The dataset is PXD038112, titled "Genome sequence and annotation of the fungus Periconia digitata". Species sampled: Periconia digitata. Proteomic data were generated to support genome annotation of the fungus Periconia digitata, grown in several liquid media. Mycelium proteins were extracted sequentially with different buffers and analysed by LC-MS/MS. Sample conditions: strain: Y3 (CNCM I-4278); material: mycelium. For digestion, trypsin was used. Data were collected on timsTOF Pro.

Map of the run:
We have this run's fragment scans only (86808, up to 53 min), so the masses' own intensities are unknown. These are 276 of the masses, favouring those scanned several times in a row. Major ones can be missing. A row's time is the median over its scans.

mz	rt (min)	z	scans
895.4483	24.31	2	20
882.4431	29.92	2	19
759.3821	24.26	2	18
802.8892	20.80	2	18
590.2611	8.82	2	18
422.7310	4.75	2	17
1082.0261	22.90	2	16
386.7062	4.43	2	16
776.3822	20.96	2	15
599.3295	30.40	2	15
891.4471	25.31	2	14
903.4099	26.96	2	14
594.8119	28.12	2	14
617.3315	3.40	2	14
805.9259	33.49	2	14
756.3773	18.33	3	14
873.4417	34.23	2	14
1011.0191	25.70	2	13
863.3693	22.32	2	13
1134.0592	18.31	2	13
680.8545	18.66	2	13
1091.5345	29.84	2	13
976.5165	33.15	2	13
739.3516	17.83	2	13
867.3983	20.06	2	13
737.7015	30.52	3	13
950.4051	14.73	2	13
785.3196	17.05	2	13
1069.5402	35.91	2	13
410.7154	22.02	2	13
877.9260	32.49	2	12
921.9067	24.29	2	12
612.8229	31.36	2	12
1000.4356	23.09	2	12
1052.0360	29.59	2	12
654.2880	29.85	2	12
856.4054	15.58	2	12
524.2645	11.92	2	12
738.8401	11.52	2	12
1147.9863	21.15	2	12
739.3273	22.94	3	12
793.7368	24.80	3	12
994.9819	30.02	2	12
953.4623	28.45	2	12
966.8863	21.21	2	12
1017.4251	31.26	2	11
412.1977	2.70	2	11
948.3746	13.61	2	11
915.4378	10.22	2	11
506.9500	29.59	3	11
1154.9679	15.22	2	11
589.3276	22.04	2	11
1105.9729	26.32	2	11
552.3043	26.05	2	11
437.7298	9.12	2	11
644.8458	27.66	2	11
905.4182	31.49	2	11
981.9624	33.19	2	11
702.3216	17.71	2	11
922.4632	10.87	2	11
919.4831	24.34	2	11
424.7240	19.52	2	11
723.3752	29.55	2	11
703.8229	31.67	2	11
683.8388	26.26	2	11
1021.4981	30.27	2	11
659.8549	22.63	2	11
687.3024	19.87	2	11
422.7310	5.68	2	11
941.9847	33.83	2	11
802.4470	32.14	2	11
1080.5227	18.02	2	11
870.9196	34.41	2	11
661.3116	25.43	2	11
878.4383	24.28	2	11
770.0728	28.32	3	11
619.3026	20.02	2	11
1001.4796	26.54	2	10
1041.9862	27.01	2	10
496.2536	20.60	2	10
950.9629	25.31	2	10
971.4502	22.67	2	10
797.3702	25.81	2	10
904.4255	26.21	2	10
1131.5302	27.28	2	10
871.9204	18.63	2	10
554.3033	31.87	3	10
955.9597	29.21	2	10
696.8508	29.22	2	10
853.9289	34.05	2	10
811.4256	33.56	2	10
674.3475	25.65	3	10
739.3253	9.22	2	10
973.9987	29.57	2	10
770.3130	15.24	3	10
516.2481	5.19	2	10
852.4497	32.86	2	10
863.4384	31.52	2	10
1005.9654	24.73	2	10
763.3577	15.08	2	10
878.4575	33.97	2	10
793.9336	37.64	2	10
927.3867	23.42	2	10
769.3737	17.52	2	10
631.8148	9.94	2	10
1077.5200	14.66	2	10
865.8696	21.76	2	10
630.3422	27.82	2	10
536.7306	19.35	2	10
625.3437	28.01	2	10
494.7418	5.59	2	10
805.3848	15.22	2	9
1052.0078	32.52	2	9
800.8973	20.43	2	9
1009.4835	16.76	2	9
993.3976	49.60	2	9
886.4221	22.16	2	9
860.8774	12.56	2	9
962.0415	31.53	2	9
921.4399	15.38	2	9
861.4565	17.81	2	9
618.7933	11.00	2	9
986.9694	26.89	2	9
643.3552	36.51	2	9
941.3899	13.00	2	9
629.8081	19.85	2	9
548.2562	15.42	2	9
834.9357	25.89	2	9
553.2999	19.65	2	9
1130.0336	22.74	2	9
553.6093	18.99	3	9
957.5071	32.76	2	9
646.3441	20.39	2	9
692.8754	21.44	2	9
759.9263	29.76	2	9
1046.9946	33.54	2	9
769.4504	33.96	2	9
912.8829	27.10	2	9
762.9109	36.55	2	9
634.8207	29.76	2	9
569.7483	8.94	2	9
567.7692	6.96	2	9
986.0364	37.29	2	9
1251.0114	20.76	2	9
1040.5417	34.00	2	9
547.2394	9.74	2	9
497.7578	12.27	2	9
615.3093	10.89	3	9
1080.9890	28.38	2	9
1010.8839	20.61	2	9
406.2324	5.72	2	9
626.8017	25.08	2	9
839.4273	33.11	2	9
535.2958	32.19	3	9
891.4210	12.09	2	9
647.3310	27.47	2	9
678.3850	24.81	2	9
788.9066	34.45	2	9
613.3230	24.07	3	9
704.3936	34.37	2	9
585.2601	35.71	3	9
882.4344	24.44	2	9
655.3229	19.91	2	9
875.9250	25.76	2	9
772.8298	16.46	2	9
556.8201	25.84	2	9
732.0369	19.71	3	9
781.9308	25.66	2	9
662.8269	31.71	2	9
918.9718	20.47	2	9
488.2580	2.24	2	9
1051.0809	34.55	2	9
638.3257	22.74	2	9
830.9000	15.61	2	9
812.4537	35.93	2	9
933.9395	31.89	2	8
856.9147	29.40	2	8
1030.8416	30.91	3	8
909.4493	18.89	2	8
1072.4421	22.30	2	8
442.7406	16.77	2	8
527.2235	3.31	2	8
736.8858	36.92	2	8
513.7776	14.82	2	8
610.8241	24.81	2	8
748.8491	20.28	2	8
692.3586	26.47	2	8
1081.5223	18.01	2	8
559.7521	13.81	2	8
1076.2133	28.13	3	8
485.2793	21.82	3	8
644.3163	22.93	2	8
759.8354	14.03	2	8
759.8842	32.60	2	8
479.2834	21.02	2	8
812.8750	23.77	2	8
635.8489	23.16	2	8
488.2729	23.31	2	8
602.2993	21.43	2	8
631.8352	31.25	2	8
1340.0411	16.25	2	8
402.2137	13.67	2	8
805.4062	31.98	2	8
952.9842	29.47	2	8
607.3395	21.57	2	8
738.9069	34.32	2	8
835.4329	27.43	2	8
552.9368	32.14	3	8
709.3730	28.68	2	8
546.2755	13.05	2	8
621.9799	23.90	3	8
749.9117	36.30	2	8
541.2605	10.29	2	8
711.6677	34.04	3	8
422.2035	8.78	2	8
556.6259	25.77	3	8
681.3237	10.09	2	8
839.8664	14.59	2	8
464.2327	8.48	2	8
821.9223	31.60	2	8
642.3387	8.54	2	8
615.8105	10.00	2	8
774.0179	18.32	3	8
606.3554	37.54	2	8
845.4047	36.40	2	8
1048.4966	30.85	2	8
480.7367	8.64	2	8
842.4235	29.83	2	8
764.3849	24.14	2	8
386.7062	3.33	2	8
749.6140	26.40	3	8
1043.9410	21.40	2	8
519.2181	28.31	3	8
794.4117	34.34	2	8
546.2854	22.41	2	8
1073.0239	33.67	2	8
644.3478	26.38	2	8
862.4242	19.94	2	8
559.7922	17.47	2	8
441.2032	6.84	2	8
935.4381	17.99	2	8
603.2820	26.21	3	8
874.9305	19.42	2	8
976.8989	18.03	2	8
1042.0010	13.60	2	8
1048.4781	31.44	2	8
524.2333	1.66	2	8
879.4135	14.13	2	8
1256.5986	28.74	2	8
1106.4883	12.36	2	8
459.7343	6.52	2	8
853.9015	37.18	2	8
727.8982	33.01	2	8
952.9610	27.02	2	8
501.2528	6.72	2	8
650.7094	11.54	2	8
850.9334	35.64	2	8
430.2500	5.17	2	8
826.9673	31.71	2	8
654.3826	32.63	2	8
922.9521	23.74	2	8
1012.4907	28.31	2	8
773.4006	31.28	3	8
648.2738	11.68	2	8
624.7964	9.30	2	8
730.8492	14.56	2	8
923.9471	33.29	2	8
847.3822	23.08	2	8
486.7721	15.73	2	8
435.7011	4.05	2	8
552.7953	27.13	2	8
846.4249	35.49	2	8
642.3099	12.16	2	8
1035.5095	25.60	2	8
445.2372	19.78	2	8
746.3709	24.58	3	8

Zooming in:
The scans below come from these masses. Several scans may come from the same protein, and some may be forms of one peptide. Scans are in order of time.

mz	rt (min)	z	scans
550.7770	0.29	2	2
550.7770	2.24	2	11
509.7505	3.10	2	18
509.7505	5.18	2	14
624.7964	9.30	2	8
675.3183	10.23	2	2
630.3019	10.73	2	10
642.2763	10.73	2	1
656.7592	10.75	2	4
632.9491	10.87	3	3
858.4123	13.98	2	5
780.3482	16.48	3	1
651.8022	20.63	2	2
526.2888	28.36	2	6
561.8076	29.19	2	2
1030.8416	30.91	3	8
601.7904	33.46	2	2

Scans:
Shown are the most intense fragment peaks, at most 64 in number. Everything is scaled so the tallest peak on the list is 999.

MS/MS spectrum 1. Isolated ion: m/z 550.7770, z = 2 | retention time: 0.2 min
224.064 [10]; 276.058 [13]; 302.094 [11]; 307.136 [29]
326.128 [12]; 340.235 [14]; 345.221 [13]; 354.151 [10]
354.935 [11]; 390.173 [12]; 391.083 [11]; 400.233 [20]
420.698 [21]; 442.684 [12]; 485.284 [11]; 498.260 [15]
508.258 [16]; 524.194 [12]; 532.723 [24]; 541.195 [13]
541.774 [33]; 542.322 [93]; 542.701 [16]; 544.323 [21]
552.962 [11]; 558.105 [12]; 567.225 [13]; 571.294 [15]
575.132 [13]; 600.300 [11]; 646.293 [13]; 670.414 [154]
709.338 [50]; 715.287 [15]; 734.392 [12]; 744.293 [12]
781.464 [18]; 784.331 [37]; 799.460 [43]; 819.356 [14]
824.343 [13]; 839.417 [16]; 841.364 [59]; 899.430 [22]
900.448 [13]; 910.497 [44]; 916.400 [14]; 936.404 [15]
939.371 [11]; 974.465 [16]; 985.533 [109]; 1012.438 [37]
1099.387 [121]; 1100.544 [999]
Marked peaks:
b3 302.094
y7^2 400.233
precursor-18^2 541.774
y5 542.322
y6 670.414
y7-18 781.464
b7 784.331
y7 799.460
b8-17 824.343
b8 841.364
y8-18 910.497
y9 985.533
precursor 1100.544
Best hit: DGEEKPQGLK 99%

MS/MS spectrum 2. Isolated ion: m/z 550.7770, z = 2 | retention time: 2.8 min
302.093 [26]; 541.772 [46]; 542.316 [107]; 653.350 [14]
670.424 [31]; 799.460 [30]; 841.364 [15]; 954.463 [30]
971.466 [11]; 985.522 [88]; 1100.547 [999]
The same precursor as scan 1, but 3 min later. Shared peaks include scan 1's b3, b8, y5, y6, y7 and y9.
Marked peaks:
b3 302.093
precursor-18^2 541.772
y5 542.316
y6 670.424
y7 799.460
b8 841.364
b9 954.463
y9 985.522
precursor 1100.547
Best hit: DGEEKPQGLK 99%

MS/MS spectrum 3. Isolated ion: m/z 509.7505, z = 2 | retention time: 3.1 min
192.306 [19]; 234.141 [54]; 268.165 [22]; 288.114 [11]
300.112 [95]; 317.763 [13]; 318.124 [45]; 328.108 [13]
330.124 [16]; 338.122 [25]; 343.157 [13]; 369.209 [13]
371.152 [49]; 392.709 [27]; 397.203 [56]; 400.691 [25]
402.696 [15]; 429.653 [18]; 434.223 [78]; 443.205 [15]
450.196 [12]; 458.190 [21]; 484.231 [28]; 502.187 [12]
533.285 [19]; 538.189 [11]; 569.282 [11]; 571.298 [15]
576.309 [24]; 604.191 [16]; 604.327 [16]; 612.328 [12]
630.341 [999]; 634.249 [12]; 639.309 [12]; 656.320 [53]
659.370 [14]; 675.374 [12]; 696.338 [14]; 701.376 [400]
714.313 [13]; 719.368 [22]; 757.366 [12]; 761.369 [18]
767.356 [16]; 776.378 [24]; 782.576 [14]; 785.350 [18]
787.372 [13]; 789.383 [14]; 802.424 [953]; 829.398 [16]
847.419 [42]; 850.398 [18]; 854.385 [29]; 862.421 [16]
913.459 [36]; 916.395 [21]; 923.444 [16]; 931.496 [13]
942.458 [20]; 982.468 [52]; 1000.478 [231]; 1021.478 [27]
Marked peaks:
y2 234.141
internal APV 268.165
internal AES 288.114
b3-18 300.112
b3 318.124
internal TAPV 369.209
b4-18 371.152
y8-18^2 392.709
internal PVAE 397.203
y4 434.223
y5 533.285
y6-18 612.328
y6 630.341
b7 656.320
y7 701.376
a8 757.366
b8-18 767.356
b8 785.350
y8 802.424
b9-18 854.385
y9-18 913.459
Best hit: SETAPVAESK 99%

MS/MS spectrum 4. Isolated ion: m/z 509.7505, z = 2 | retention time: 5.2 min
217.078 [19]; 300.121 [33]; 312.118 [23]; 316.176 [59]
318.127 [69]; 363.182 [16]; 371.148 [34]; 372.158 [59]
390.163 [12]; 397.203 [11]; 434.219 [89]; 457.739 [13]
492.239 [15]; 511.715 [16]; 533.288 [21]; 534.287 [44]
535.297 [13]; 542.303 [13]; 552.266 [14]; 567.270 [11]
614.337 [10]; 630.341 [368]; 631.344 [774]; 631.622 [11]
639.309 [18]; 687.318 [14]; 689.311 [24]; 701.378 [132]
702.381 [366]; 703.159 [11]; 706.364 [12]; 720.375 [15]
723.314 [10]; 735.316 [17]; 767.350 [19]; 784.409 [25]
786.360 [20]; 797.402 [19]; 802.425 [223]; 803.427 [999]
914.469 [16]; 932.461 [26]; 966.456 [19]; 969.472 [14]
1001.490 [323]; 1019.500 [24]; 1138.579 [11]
The same precursor as scan 3, but 2 min later. Shared peaks include that scan's b3, y4, y5, y6, y7 and y8.
Marked peaks:
b2 217.078
b3-18 300.121
b3 318.127
y3 363.182
b4-18 371.148
internal PVAE 397.203
y4 434.219
y5 533.288
b6-18 567.270
y6 630.341
y7 701.378
b8-18 767.350
y8-18 784.409
y8 802.425
Best hit: SETAPVAESK 99%

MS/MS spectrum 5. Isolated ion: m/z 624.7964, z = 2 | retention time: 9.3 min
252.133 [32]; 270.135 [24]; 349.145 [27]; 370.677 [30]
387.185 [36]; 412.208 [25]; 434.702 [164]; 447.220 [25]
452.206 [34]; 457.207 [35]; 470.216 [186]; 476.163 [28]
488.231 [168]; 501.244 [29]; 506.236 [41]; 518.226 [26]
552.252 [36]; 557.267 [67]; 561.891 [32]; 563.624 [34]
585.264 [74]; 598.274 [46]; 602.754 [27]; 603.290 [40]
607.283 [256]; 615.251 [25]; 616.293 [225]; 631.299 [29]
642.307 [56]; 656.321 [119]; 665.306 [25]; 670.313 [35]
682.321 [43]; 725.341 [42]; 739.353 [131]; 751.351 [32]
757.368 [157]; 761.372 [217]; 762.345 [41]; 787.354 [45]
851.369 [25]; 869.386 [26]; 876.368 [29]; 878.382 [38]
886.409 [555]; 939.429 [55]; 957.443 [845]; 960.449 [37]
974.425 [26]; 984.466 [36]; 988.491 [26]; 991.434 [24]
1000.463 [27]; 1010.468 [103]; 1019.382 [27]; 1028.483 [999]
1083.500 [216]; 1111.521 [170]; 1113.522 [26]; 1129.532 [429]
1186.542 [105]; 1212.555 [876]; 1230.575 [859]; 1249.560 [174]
Marked peaks:
b7-17^2 370.677
b3 387.185
b8-18^2 434.702
b4 488.231
b10-17^2 506.236
b6 656.321
b7-18 739.353
b7 757.368
b8-17 869.386
b8 886.409
b9-18 939.429
b9 957.443
b10-18 1010.468
b10 1028.483
b11-18 1111.521
b11 1129.532
Best hit: KEETPATEAATT 99%

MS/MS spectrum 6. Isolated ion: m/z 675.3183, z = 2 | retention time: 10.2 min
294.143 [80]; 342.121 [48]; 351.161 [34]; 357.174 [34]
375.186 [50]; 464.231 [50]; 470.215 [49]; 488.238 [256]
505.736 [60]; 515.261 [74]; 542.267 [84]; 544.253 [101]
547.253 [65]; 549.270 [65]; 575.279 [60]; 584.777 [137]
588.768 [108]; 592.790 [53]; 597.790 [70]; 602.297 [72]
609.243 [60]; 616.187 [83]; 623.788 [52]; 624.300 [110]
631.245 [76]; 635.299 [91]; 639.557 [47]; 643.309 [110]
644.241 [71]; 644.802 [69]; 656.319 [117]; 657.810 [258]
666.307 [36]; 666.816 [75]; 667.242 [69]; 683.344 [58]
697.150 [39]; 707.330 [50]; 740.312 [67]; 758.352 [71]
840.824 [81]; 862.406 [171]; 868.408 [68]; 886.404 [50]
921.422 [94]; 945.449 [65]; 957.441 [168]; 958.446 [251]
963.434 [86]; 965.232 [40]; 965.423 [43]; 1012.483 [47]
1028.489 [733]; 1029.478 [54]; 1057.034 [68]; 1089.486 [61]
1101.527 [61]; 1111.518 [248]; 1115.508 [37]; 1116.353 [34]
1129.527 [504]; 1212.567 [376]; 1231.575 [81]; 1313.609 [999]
Relative to scan 5, this peptide measures about 101.04 Da heavier. Shared peaks include that scan's b4, b6, b8, b9, b10 and b11.
Marked peaks:
y4-18 375.186
y5 464.231
b4-18 470.215
b4 488.238
b10-18^2 505.736
b6 656.319
precursor-18^2 666.307
precursor-17^2 666.816
y9 862.406
b8-18 868.408
b8 886.404
y10-18 945.449
b9 957.441
b10 1028.489
a11 1101.527
b11-18 1111.518
b11 1129.527
b12-18 1212.567
Best hit: KEETPATEAATTT 99%

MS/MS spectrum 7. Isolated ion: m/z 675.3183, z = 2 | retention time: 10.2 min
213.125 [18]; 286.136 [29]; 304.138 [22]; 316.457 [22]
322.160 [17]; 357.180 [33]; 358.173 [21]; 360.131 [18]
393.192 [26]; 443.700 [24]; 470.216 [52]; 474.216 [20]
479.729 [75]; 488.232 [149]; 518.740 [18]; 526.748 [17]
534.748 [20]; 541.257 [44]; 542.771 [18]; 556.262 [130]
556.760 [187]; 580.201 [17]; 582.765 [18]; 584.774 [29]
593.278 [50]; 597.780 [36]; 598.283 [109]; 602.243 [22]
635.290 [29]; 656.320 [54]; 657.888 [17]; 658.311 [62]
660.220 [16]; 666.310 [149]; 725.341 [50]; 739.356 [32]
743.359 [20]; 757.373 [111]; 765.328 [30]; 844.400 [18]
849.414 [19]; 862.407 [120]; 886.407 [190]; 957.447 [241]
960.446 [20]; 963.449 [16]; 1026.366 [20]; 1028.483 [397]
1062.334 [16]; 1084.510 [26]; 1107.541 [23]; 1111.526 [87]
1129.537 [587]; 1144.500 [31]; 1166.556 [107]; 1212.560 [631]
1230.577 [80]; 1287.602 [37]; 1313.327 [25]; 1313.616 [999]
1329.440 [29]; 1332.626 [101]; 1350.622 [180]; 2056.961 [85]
Same precursor as scan 6 and at about the same time. Shared peaks include that scan's b4, b6, b8, b9, b10, b11 and y9.
Marked peaks:
y3 322.160
y4 393.192
b8^2 443.700
b4-18 470.216
b4 488.232
internal PATEAA 541.257
b11-18^2 556.262
b11-17^2 556.760
y6 593.278
b6 656.320
precursor-18^2 666.310
b7-18 739.356
b7 757.373
y9-18 844.400
y9 862.407
b8 886.407
b9 957.447
y10 963.449
b10 1028.483
b11-18 1111.526
b11 1129.537
b12-18 1212.560
b12 1230.577
Best hit: KEETPATEAATTT 99%

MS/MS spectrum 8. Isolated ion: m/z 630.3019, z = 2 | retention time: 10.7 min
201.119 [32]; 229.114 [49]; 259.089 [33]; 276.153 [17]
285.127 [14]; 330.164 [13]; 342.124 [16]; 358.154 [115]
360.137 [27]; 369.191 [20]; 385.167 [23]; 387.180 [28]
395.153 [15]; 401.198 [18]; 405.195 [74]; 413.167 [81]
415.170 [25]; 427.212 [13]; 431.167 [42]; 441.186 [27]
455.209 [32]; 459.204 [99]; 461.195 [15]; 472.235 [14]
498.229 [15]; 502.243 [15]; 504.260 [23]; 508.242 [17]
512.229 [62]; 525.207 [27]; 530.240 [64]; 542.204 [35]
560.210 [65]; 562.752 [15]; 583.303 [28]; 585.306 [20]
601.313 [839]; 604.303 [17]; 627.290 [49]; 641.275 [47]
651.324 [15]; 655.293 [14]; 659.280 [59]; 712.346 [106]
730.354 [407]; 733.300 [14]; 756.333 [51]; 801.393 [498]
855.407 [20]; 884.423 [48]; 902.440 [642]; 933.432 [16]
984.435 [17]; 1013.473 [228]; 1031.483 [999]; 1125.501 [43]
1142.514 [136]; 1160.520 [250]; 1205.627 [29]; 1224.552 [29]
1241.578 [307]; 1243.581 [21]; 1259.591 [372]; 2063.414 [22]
Marked peaks:
a2 201.119
b2 229.114
internal EE 259.089
y2 276.153
a3 330.164
internal EET-18 342.124
b3 358.154
internal EET 360.137
y3-18 387.180
y7^2 401.198
y3 405.195
b4-18 441.186
internal EPVE 455.209
b4 459.204
a5 502.243
y4 504.260
b5-18 512.229
b5 530.240
y5-18 583.303
y5 601.313
b6-18 641.275
b6 659.280
y6-18 712.346
y6 730.354
b7 756.333
y7 801.393
b8 855.407
y8-18 884.423
y8 902.440
b9 984.435
y9-18 1013.473
y9 1031.483
y10-18 1142.514
y10 1160.520
precursor 1259.591
Best hit: VEETAEPVEEK 99%

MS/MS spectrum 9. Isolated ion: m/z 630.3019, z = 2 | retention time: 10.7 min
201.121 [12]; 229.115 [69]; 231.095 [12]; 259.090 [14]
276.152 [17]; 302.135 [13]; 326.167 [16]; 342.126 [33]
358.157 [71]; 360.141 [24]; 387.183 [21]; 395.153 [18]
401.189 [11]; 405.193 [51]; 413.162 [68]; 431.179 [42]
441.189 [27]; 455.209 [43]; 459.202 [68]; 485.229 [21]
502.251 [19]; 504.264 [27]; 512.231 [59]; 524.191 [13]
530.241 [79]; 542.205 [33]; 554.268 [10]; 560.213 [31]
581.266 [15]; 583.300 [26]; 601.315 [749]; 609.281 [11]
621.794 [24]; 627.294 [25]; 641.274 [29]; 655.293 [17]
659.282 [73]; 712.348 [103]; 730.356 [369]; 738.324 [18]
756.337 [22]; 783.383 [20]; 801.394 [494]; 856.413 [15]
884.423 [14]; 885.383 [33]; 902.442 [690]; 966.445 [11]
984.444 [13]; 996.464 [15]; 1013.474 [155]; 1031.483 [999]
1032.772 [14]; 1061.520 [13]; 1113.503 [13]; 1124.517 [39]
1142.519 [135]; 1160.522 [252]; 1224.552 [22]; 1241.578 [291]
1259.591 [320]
Same precursor as scan 8 and at about the same time. Recurring here: scan 8's y3, y4, y5, y6, y7, y8, y9 and y10.
Marked peaks:
a2 201.121
b2 229.115
internal ET 231.095
internal EE 259.090
y2 276.152
internal EPV 326.167
b3 358.157
y3-18 387.183
y3 405.193
b4-18 441.189
internal EPVE 455.209
b4 459.202
y4 504.264
b5-18 512.231
b5 530.241
y5-18 583.300
y5 601.315
precursor-17^2 621.794
b6-18 641.274
b6 659.282
y6-18 712.348
y6 730.356
b7-18 738.324
b7 756.337
y7-18 783.383
y7 801.394
y8-18 884.423
y8 902.442
b9-18 966.445
b9 984.444
y9-18 1013.474
y9 1031.483
b10 1113.503
y10-18 1142.519
y10 1160.522
precursor 1259.591
Best hit: VEETAEPVEEK 99%

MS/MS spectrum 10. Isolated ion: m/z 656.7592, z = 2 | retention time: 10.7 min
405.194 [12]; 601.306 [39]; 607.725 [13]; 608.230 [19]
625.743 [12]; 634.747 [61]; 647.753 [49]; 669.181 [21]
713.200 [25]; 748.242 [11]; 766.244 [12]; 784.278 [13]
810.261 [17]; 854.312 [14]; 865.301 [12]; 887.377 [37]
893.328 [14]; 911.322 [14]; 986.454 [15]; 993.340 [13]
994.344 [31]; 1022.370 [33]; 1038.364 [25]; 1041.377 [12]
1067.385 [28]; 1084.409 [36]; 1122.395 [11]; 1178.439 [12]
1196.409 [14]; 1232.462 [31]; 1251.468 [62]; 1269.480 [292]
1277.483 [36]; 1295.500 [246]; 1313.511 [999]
Marked peaks:
y3 405.194
precursor-18^2 647.753
y6-17 766.244
y7 854.312
y9-17 1067.385
y9 1084.409
y10-17 1196.409
Best hit: VEETAEPVEEK + an iron(III) ion in place of three protons (+52.911 Da) (site open) 40%

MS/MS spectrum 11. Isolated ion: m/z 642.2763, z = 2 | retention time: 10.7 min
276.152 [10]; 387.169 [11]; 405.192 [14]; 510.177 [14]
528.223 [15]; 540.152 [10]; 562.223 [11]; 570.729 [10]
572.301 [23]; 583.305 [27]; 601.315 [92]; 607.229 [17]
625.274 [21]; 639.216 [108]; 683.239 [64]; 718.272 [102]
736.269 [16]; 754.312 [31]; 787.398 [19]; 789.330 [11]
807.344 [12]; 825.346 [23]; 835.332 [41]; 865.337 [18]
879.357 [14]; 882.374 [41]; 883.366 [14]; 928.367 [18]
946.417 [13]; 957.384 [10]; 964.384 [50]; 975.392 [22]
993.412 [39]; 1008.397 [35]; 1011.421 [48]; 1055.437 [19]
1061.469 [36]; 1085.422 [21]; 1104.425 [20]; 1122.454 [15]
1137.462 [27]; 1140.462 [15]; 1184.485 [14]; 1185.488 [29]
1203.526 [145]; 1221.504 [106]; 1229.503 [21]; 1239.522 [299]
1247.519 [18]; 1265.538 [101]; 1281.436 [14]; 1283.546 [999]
Marked peaks:
y2 276.152
y3 405.192
y9^2 528.223
y5-18 583.305
y5 601.315
b6 683.239
y6 754.312
y7-18 807.344
y7 825.346
b8 879.357
b9 1008.397
y9 1055.437
y10 1184.485
precursor 1283.546
Best hit: VEETAEPVEEK with an aluminium ion in place of three protons (+23.958 Da); the site is not settled 40%

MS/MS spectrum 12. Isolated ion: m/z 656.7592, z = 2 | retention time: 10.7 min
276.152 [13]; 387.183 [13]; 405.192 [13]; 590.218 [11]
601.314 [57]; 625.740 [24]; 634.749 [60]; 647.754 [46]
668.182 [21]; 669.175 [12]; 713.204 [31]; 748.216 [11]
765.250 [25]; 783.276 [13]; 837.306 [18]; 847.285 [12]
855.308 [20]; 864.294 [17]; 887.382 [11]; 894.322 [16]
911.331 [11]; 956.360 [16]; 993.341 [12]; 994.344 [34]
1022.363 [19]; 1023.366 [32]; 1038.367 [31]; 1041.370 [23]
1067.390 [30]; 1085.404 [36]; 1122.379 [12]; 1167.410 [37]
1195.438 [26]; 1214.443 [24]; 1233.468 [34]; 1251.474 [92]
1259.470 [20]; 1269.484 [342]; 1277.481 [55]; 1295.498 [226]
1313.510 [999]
Marked peaks:
y2 276.152
y3-18 387.183
y3 405.192
y5 601.314
precursor-18^2 647.754
y6-18 765.250
y6 783.276
y9-17 1067.390
y10-18 1195.438
Best hit: VEETAEPVEEK with an iron(III) ion in place of three protons (+52.911 Da) (unlocalised) 40%

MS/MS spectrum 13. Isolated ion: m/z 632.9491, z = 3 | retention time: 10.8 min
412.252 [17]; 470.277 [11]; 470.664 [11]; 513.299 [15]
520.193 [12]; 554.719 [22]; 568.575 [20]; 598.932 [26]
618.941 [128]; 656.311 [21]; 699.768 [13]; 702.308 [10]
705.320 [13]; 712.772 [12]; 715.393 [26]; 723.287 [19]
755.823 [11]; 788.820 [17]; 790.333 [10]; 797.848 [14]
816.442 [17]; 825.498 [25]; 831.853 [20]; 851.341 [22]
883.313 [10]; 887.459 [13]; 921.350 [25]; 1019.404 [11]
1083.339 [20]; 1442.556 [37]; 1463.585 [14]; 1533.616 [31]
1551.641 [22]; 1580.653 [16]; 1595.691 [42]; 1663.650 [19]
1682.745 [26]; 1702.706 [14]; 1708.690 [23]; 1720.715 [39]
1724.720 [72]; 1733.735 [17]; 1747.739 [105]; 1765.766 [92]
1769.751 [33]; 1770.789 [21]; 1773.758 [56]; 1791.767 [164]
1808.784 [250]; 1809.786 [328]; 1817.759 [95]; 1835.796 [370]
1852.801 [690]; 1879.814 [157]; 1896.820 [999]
Marked peaks:
y4 412.252
y5 513.299
y7 715.393
y15^2 755.823
y8 816.442
precursor 1896.820
Best hit: KEETPATEAATTTTPPAK, carrying an iron(III) ion in place of three protons (+52.911 Da) at an undetermined site 40%

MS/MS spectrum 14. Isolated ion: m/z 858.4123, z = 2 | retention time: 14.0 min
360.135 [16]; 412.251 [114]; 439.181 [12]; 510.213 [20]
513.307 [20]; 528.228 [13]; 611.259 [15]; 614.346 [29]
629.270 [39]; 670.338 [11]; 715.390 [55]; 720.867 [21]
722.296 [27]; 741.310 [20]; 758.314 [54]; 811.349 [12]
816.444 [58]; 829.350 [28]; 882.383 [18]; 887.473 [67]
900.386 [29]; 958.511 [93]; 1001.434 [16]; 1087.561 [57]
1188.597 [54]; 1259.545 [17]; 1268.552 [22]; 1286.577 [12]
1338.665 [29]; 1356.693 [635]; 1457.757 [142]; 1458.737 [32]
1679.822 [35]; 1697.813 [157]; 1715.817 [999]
Marked peaks:
b3 360.135
y4 412.251
b4-18 439.181
b5-18 510.213
y5 513.307
b5 528.228
b6-18 611.259
y6 614.346
b6 629.270
y14-17^2 670.338
y7 715.390
y15-17^2 720.867
b7 758.314
b8-18 811.349
y8 816.444
b8 829.350
b9-18 882.383
y9 887.473
b9 900.386
y10 958.511
b10 1001.434
y11 1087.561
y12 1188.597
b13-18 1286.577
y14-18 1338.665
y14 1356.693
y15 1457.757
precursor 1715.817
Best hit: EETPATEAATTTTPPAK 99%

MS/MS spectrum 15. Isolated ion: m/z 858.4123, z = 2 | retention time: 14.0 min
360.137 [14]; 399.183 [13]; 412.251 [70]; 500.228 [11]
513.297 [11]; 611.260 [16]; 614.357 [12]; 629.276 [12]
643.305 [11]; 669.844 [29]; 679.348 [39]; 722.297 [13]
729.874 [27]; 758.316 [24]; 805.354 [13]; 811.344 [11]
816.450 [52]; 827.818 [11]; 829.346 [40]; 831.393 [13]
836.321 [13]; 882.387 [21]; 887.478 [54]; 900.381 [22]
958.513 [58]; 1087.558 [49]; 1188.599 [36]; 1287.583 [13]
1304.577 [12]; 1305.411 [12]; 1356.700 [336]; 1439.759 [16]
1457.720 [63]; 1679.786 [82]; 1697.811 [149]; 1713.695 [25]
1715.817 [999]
The same precursor as scan 14 and at about the same time. Shared peaks include that scan's y5, y6, y8, y9, y10, y11, y12 and y14.
Marked peaks:
b3 360.137
internal ETPA 399.183
y4 412.251
y5 513.297
b6-18 611.260
y6 614.357
b6 629.276
y14-18^2 669.844
b7 758.316
b8-18 811.344
y8 816.450
b8 829.346
b9-18 882.387
y9 887.478
b9 900.381
y10 958.513
y11 1087.558
y12 1188.599
b13 1304.577
y14 1356.700
y15-18 1439.759
y15 1457.720
precursor 1715.817
Best hit: EETPATEAATTTTPPAK 99%

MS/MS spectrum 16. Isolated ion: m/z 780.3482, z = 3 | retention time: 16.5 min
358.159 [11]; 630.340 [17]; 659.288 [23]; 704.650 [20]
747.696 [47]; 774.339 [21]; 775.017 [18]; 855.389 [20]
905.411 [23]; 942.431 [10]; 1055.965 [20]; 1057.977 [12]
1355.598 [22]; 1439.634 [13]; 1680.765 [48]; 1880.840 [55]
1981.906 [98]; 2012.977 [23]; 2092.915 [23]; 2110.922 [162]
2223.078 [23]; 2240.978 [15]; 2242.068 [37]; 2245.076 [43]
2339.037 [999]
Against scan 8, this peptide measures about 1079.43 Da heavier. The peaks in common include scan 8's b3, b6 and b8. Shifted by that mass: scan 8's y2 to 1355.598 (y12 here), y5 to 1680.765 (y15 here), y7 to 1880.840 (y17 here), y8 to 1981.906 (y18 here), y9 to 2110.922 (y19 here).
Marked peaks:
b3 358.159
y6 630.340
b6 659.288
precursor-98^3 747.696
precursor-18^3 774.339
b8 855.389
y16^2 905.411
y19^2 1055.965
y12 1355.598
b13-18 1439.634
y15 1680.765
y17 1880.840
y18 1981.906
y19-98 2012.977
y19-18 2092.915
y19 2110.922
precursor 2339.037
Best hit: VEETAEPVEEKSET(ph)APVAESK 50% or VEETAEPVEEKS(ph)ETAPVAESK 30%

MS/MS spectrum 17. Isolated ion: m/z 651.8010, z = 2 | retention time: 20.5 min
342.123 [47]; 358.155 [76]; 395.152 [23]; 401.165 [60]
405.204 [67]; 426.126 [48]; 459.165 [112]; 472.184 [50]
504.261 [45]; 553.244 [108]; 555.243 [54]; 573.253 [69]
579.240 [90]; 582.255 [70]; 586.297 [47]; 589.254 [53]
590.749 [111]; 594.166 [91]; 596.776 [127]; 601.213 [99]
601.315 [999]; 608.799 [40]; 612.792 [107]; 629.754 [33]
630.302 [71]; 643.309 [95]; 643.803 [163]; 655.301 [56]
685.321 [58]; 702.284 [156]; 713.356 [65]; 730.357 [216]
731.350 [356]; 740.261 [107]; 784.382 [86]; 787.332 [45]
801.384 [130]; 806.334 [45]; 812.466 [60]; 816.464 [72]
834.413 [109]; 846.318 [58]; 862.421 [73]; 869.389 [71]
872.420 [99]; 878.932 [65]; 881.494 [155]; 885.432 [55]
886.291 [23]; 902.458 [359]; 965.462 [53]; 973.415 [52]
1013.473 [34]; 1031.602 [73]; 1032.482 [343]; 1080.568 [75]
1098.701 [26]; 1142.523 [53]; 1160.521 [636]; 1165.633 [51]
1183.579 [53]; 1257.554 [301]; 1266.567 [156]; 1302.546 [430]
Relative to scan 8, the neutral mass is about 43.00 Da heavier. The peaks in common include scan 8's y3, y4, y5, y6, y7, y8 and y10. Moved by the same mass: that scan's b6 to 702.284.
Marked peaks:
b3 401.165
y3 405.204
y4 504.261
b5-18 555.243
b5 573.253
y5 601.315
b6 702.284
y6 730.357
y7-17 784.382
y7 801.384
y8-17 885.432
y8 902.458
y9-18 1013.473
y10-18 1142.523
y10 1160.521
Best hit: (carb)-VEETAEPVEEK 85%

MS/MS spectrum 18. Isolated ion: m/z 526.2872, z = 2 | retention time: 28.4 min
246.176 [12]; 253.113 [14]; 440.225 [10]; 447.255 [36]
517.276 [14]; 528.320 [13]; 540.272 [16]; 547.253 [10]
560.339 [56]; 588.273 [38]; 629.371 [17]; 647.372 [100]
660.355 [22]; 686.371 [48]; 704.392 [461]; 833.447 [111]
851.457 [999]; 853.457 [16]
Marked peaks:
y5 447.255
y6 560.339
y7 647.372
y8 704.392
y9-18 833.447
y9 851.457
Best hit: SIFGSLGGSVK 99%

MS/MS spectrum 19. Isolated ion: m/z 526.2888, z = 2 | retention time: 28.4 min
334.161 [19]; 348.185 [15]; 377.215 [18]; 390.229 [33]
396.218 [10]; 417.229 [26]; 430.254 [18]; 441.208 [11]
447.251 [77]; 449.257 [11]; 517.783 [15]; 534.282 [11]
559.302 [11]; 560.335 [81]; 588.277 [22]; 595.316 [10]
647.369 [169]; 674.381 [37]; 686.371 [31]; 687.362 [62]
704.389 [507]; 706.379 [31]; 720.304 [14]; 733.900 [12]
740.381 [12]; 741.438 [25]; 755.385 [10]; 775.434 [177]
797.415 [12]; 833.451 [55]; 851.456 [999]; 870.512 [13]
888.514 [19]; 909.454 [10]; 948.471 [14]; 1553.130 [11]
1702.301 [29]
The same precursor as scan 18 and at about the same time. The peaks in common include that scan's y5, y6, y7, y8 and y9.
Marked peaks:
b3 348.185
y4 390.229
y9-18^2 417.229
y5 447.251
precursor-17^2 517.783
y6 560.335
y7 647.369
y8-18 686.371
y8-17 687.362
y8 704.389
y9-18 833.451
y9 851.456
Best hit: SIFGSLGGSVK 99%

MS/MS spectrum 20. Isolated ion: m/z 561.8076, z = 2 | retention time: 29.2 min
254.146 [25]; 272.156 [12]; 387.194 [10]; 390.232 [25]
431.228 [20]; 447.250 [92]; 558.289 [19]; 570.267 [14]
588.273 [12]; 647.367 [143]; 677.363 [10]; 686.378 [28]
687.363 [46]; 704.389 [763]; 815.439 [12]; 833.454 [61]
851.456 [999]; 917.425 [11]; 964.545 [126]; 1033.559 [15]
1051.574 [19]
Compared with scan 19, the neutral mass is about 71.04 Da heavier. Recurring here: scan 19's y4, y5, y7, y8 and y9.
Marked peaks:
b3-18 254.146
b3 272.156
y4 390.232
y5 447.250
y7 647.367
y8-18 686.378
y8-17 687.363
y8 704.389
y9-18 833.454
y9 851.456
y10 964.545
y11-18 1033.559
y11 1051.574
Best hit: ASIFGSLGGSVK 99%

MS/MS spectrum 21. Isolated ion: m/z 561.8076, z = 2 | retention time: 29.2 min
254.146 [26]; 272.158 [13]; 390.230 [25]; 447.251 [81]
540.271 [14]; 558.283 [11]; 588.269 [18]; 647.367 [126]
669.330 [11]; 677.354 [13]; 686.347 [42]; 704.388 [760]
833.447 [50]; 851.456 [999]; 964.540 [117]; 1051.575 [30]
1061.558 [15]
The same precursor as scan 20 and at about the same time. Shared peaks include scan 20's b3, y4, y5, y7, y8, y9, y10 and y11.
Marked peaks:
b3-18 254.146
b3 272.158
y4 390.230
y5 447.251
y7 647.367
y8 704.388
y9-18 833.447
y9 851.456
y10 964.540
y11 1051.575
Best hit: ASIFGSLGGSVK 99%

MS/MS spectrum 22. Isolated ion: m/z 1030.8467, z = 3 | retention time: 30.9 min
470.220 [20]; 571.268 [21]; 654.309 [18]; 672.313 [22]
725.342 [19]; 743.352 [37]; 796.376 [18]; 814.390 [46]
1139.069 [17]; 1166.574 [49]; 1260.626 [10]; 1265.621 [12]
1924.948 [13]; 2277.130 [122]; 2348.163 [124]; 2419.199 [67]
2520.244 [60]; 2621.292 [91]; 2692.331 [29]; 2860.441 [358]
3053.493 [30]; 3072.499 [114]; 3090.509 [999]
Marked peaks:
b5 470.220
b6 571.268
b7-18 654.309
b7 672.313
b8-18 725.342
b8 743.352
b9-18 796.376
b9 814.390
y22^2 1139.069
y11 1166.574
y25^2 1260.626
b20 1924.948
y22 2277.130
y23 2348.163
y24 2419.199
y25 2520.244
y26 2621.292
b28 2692.331
y29 2860.441
precursor 3090.509
Best hit: ETPAATTAAPTEQATIGDVVPDAVTVGQDHK 90%

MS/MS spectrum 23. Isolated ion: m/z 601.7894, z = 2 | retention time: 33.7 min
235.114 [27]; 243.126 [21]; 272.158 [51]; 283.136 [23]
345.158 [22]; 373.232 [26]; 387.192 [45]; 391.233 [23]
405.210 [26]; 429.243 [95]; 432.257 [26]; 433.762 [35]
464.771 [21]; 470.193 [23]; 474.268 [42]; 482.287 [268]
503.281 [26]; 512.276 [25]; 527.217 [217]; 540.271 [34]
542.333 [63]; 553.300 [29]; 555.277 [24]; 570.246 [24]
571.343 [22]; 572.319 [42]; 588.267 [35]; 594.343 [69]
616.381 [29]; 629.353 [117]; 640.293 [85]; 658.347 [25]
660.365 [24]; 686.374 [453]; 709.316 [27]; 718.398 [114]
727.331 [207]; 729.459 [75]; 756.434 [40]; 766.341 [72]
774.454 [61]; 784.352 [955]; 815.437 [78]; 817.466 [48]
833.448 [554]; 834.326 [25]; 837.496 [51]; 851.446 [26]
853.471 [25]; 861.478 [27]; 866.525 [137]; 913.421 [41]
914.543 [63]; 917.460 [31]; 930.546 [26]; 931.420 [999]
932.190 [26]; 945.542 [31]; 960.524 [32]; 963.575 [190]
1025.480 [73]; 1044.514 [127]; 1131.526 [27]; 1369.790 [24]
Against scan 20, the neutral mass is about 79.96 Da heavier. The peaks in common include that scan's b3. Shifted by that mass: scan 20's y4 to 470.193, y5 to 527.217, y7 to 727.331, y8 to 784.352, y9 to 931.420.
Marked peaks:
b3 272.158
internal SIFG 405.210
y5-98 429.243
y4 470.193
y5 527.217
y7-98 629.353
b7-18 658.347
y8-98 686.374
y7-18 709.316
y7 727.331
y8-18 766.341
y8 784.352
y9-98 833.448
y9 931.420
y11 1131.526
Best hit: ASIFGSLGGS(ph)VK 95%

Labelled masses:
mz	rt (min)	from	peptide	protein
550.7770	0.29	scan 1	DGEEKPQGLK	PH domain-containing protein (A0A9W4U303)
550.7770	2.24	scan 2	DGEEKPQGLK	PH domain-containing protein (A0A9W4U303)
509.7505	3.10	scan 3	SETAPVAESK	PH domain-containing protein (A0A9W4U303)
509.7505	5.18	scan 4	SETAPVAESK	PH domain-containing protein (A0A9W4U303)
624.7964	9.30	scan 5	KEETPATEAATT	PH domain-containing protein (A0A9W4U303)
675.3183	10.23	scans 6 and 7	KEETPATEAATTT	PH domain-containing protein (A0A9W4U303)
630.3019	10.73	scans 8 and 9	VEETAEPVEEK	PH domain-containing protein (A0A9W4U303)
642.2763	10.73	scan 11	VEETAEPVEEK + an aluminium ion in place of three protons (+23.958 Da) (site open) (only a guess)	PH domain-containing protein (A0A9W4U303), if the peptide is right
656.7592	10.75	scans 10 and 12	VEETAEPVEEK, carrying an iron(III) ion in place of three protons (+52.911 Da) at an undetermined site (only a guess)	PH domain-containing protein (A0A9W4U303), if the peptide is right
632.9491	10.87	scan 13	KEETPATEAATTTTPPAK, carrying an iron(III) ion in place of three protons (+52.911 Da) at an undetermined site (only a guess)	PH domain-containing protein (A0A9W4U303), if the peptide is right
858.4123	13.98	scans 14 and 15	EETPATEAATTTTPPAK	PH domain-containing protein (A0A9W4U303)
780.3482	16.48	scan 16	VEETAEPVEEKSET(ph)APVAESK (uncertain)	PH domain-containing protein (A0A9W4U303), if the peptide is right
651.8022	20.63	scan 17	(carb)-VEETAEPVEEK	PH domain-containing protein (A0A9W4U303)
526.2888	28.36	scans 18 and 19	SIFGSLGGSVK	PH domain-containing protein (A0A9W4U303)
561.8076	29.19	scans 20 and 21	ASIFGSLGGSVK	PH domain-containing protein (A0A9W4U303)
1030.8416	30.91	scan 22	ETPAATTAAPTEQATIGDVVPDAVTVGQDHK	PH domain-containing protein (A0A9W4U303)
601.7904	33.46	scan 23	ASIFGSLGGS(ph)VK	PH domain-containing protein (A0A9W4U303)

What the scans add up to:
- Scans 1, 2, 3, 4, 5, 6, 7, 8, 9, 14, 15, 17, 18, 19, 20, 21, 22 and 23: 9 peptides of PH domain-containing protein (PDIGIT_LOCUS1095, A0A9W4U303). These scans cover residues 554-571, 574-585, 589-598 and 624-675 of its 684 residues. Scans 10, 11, 12, 13 and 16 may belong here too.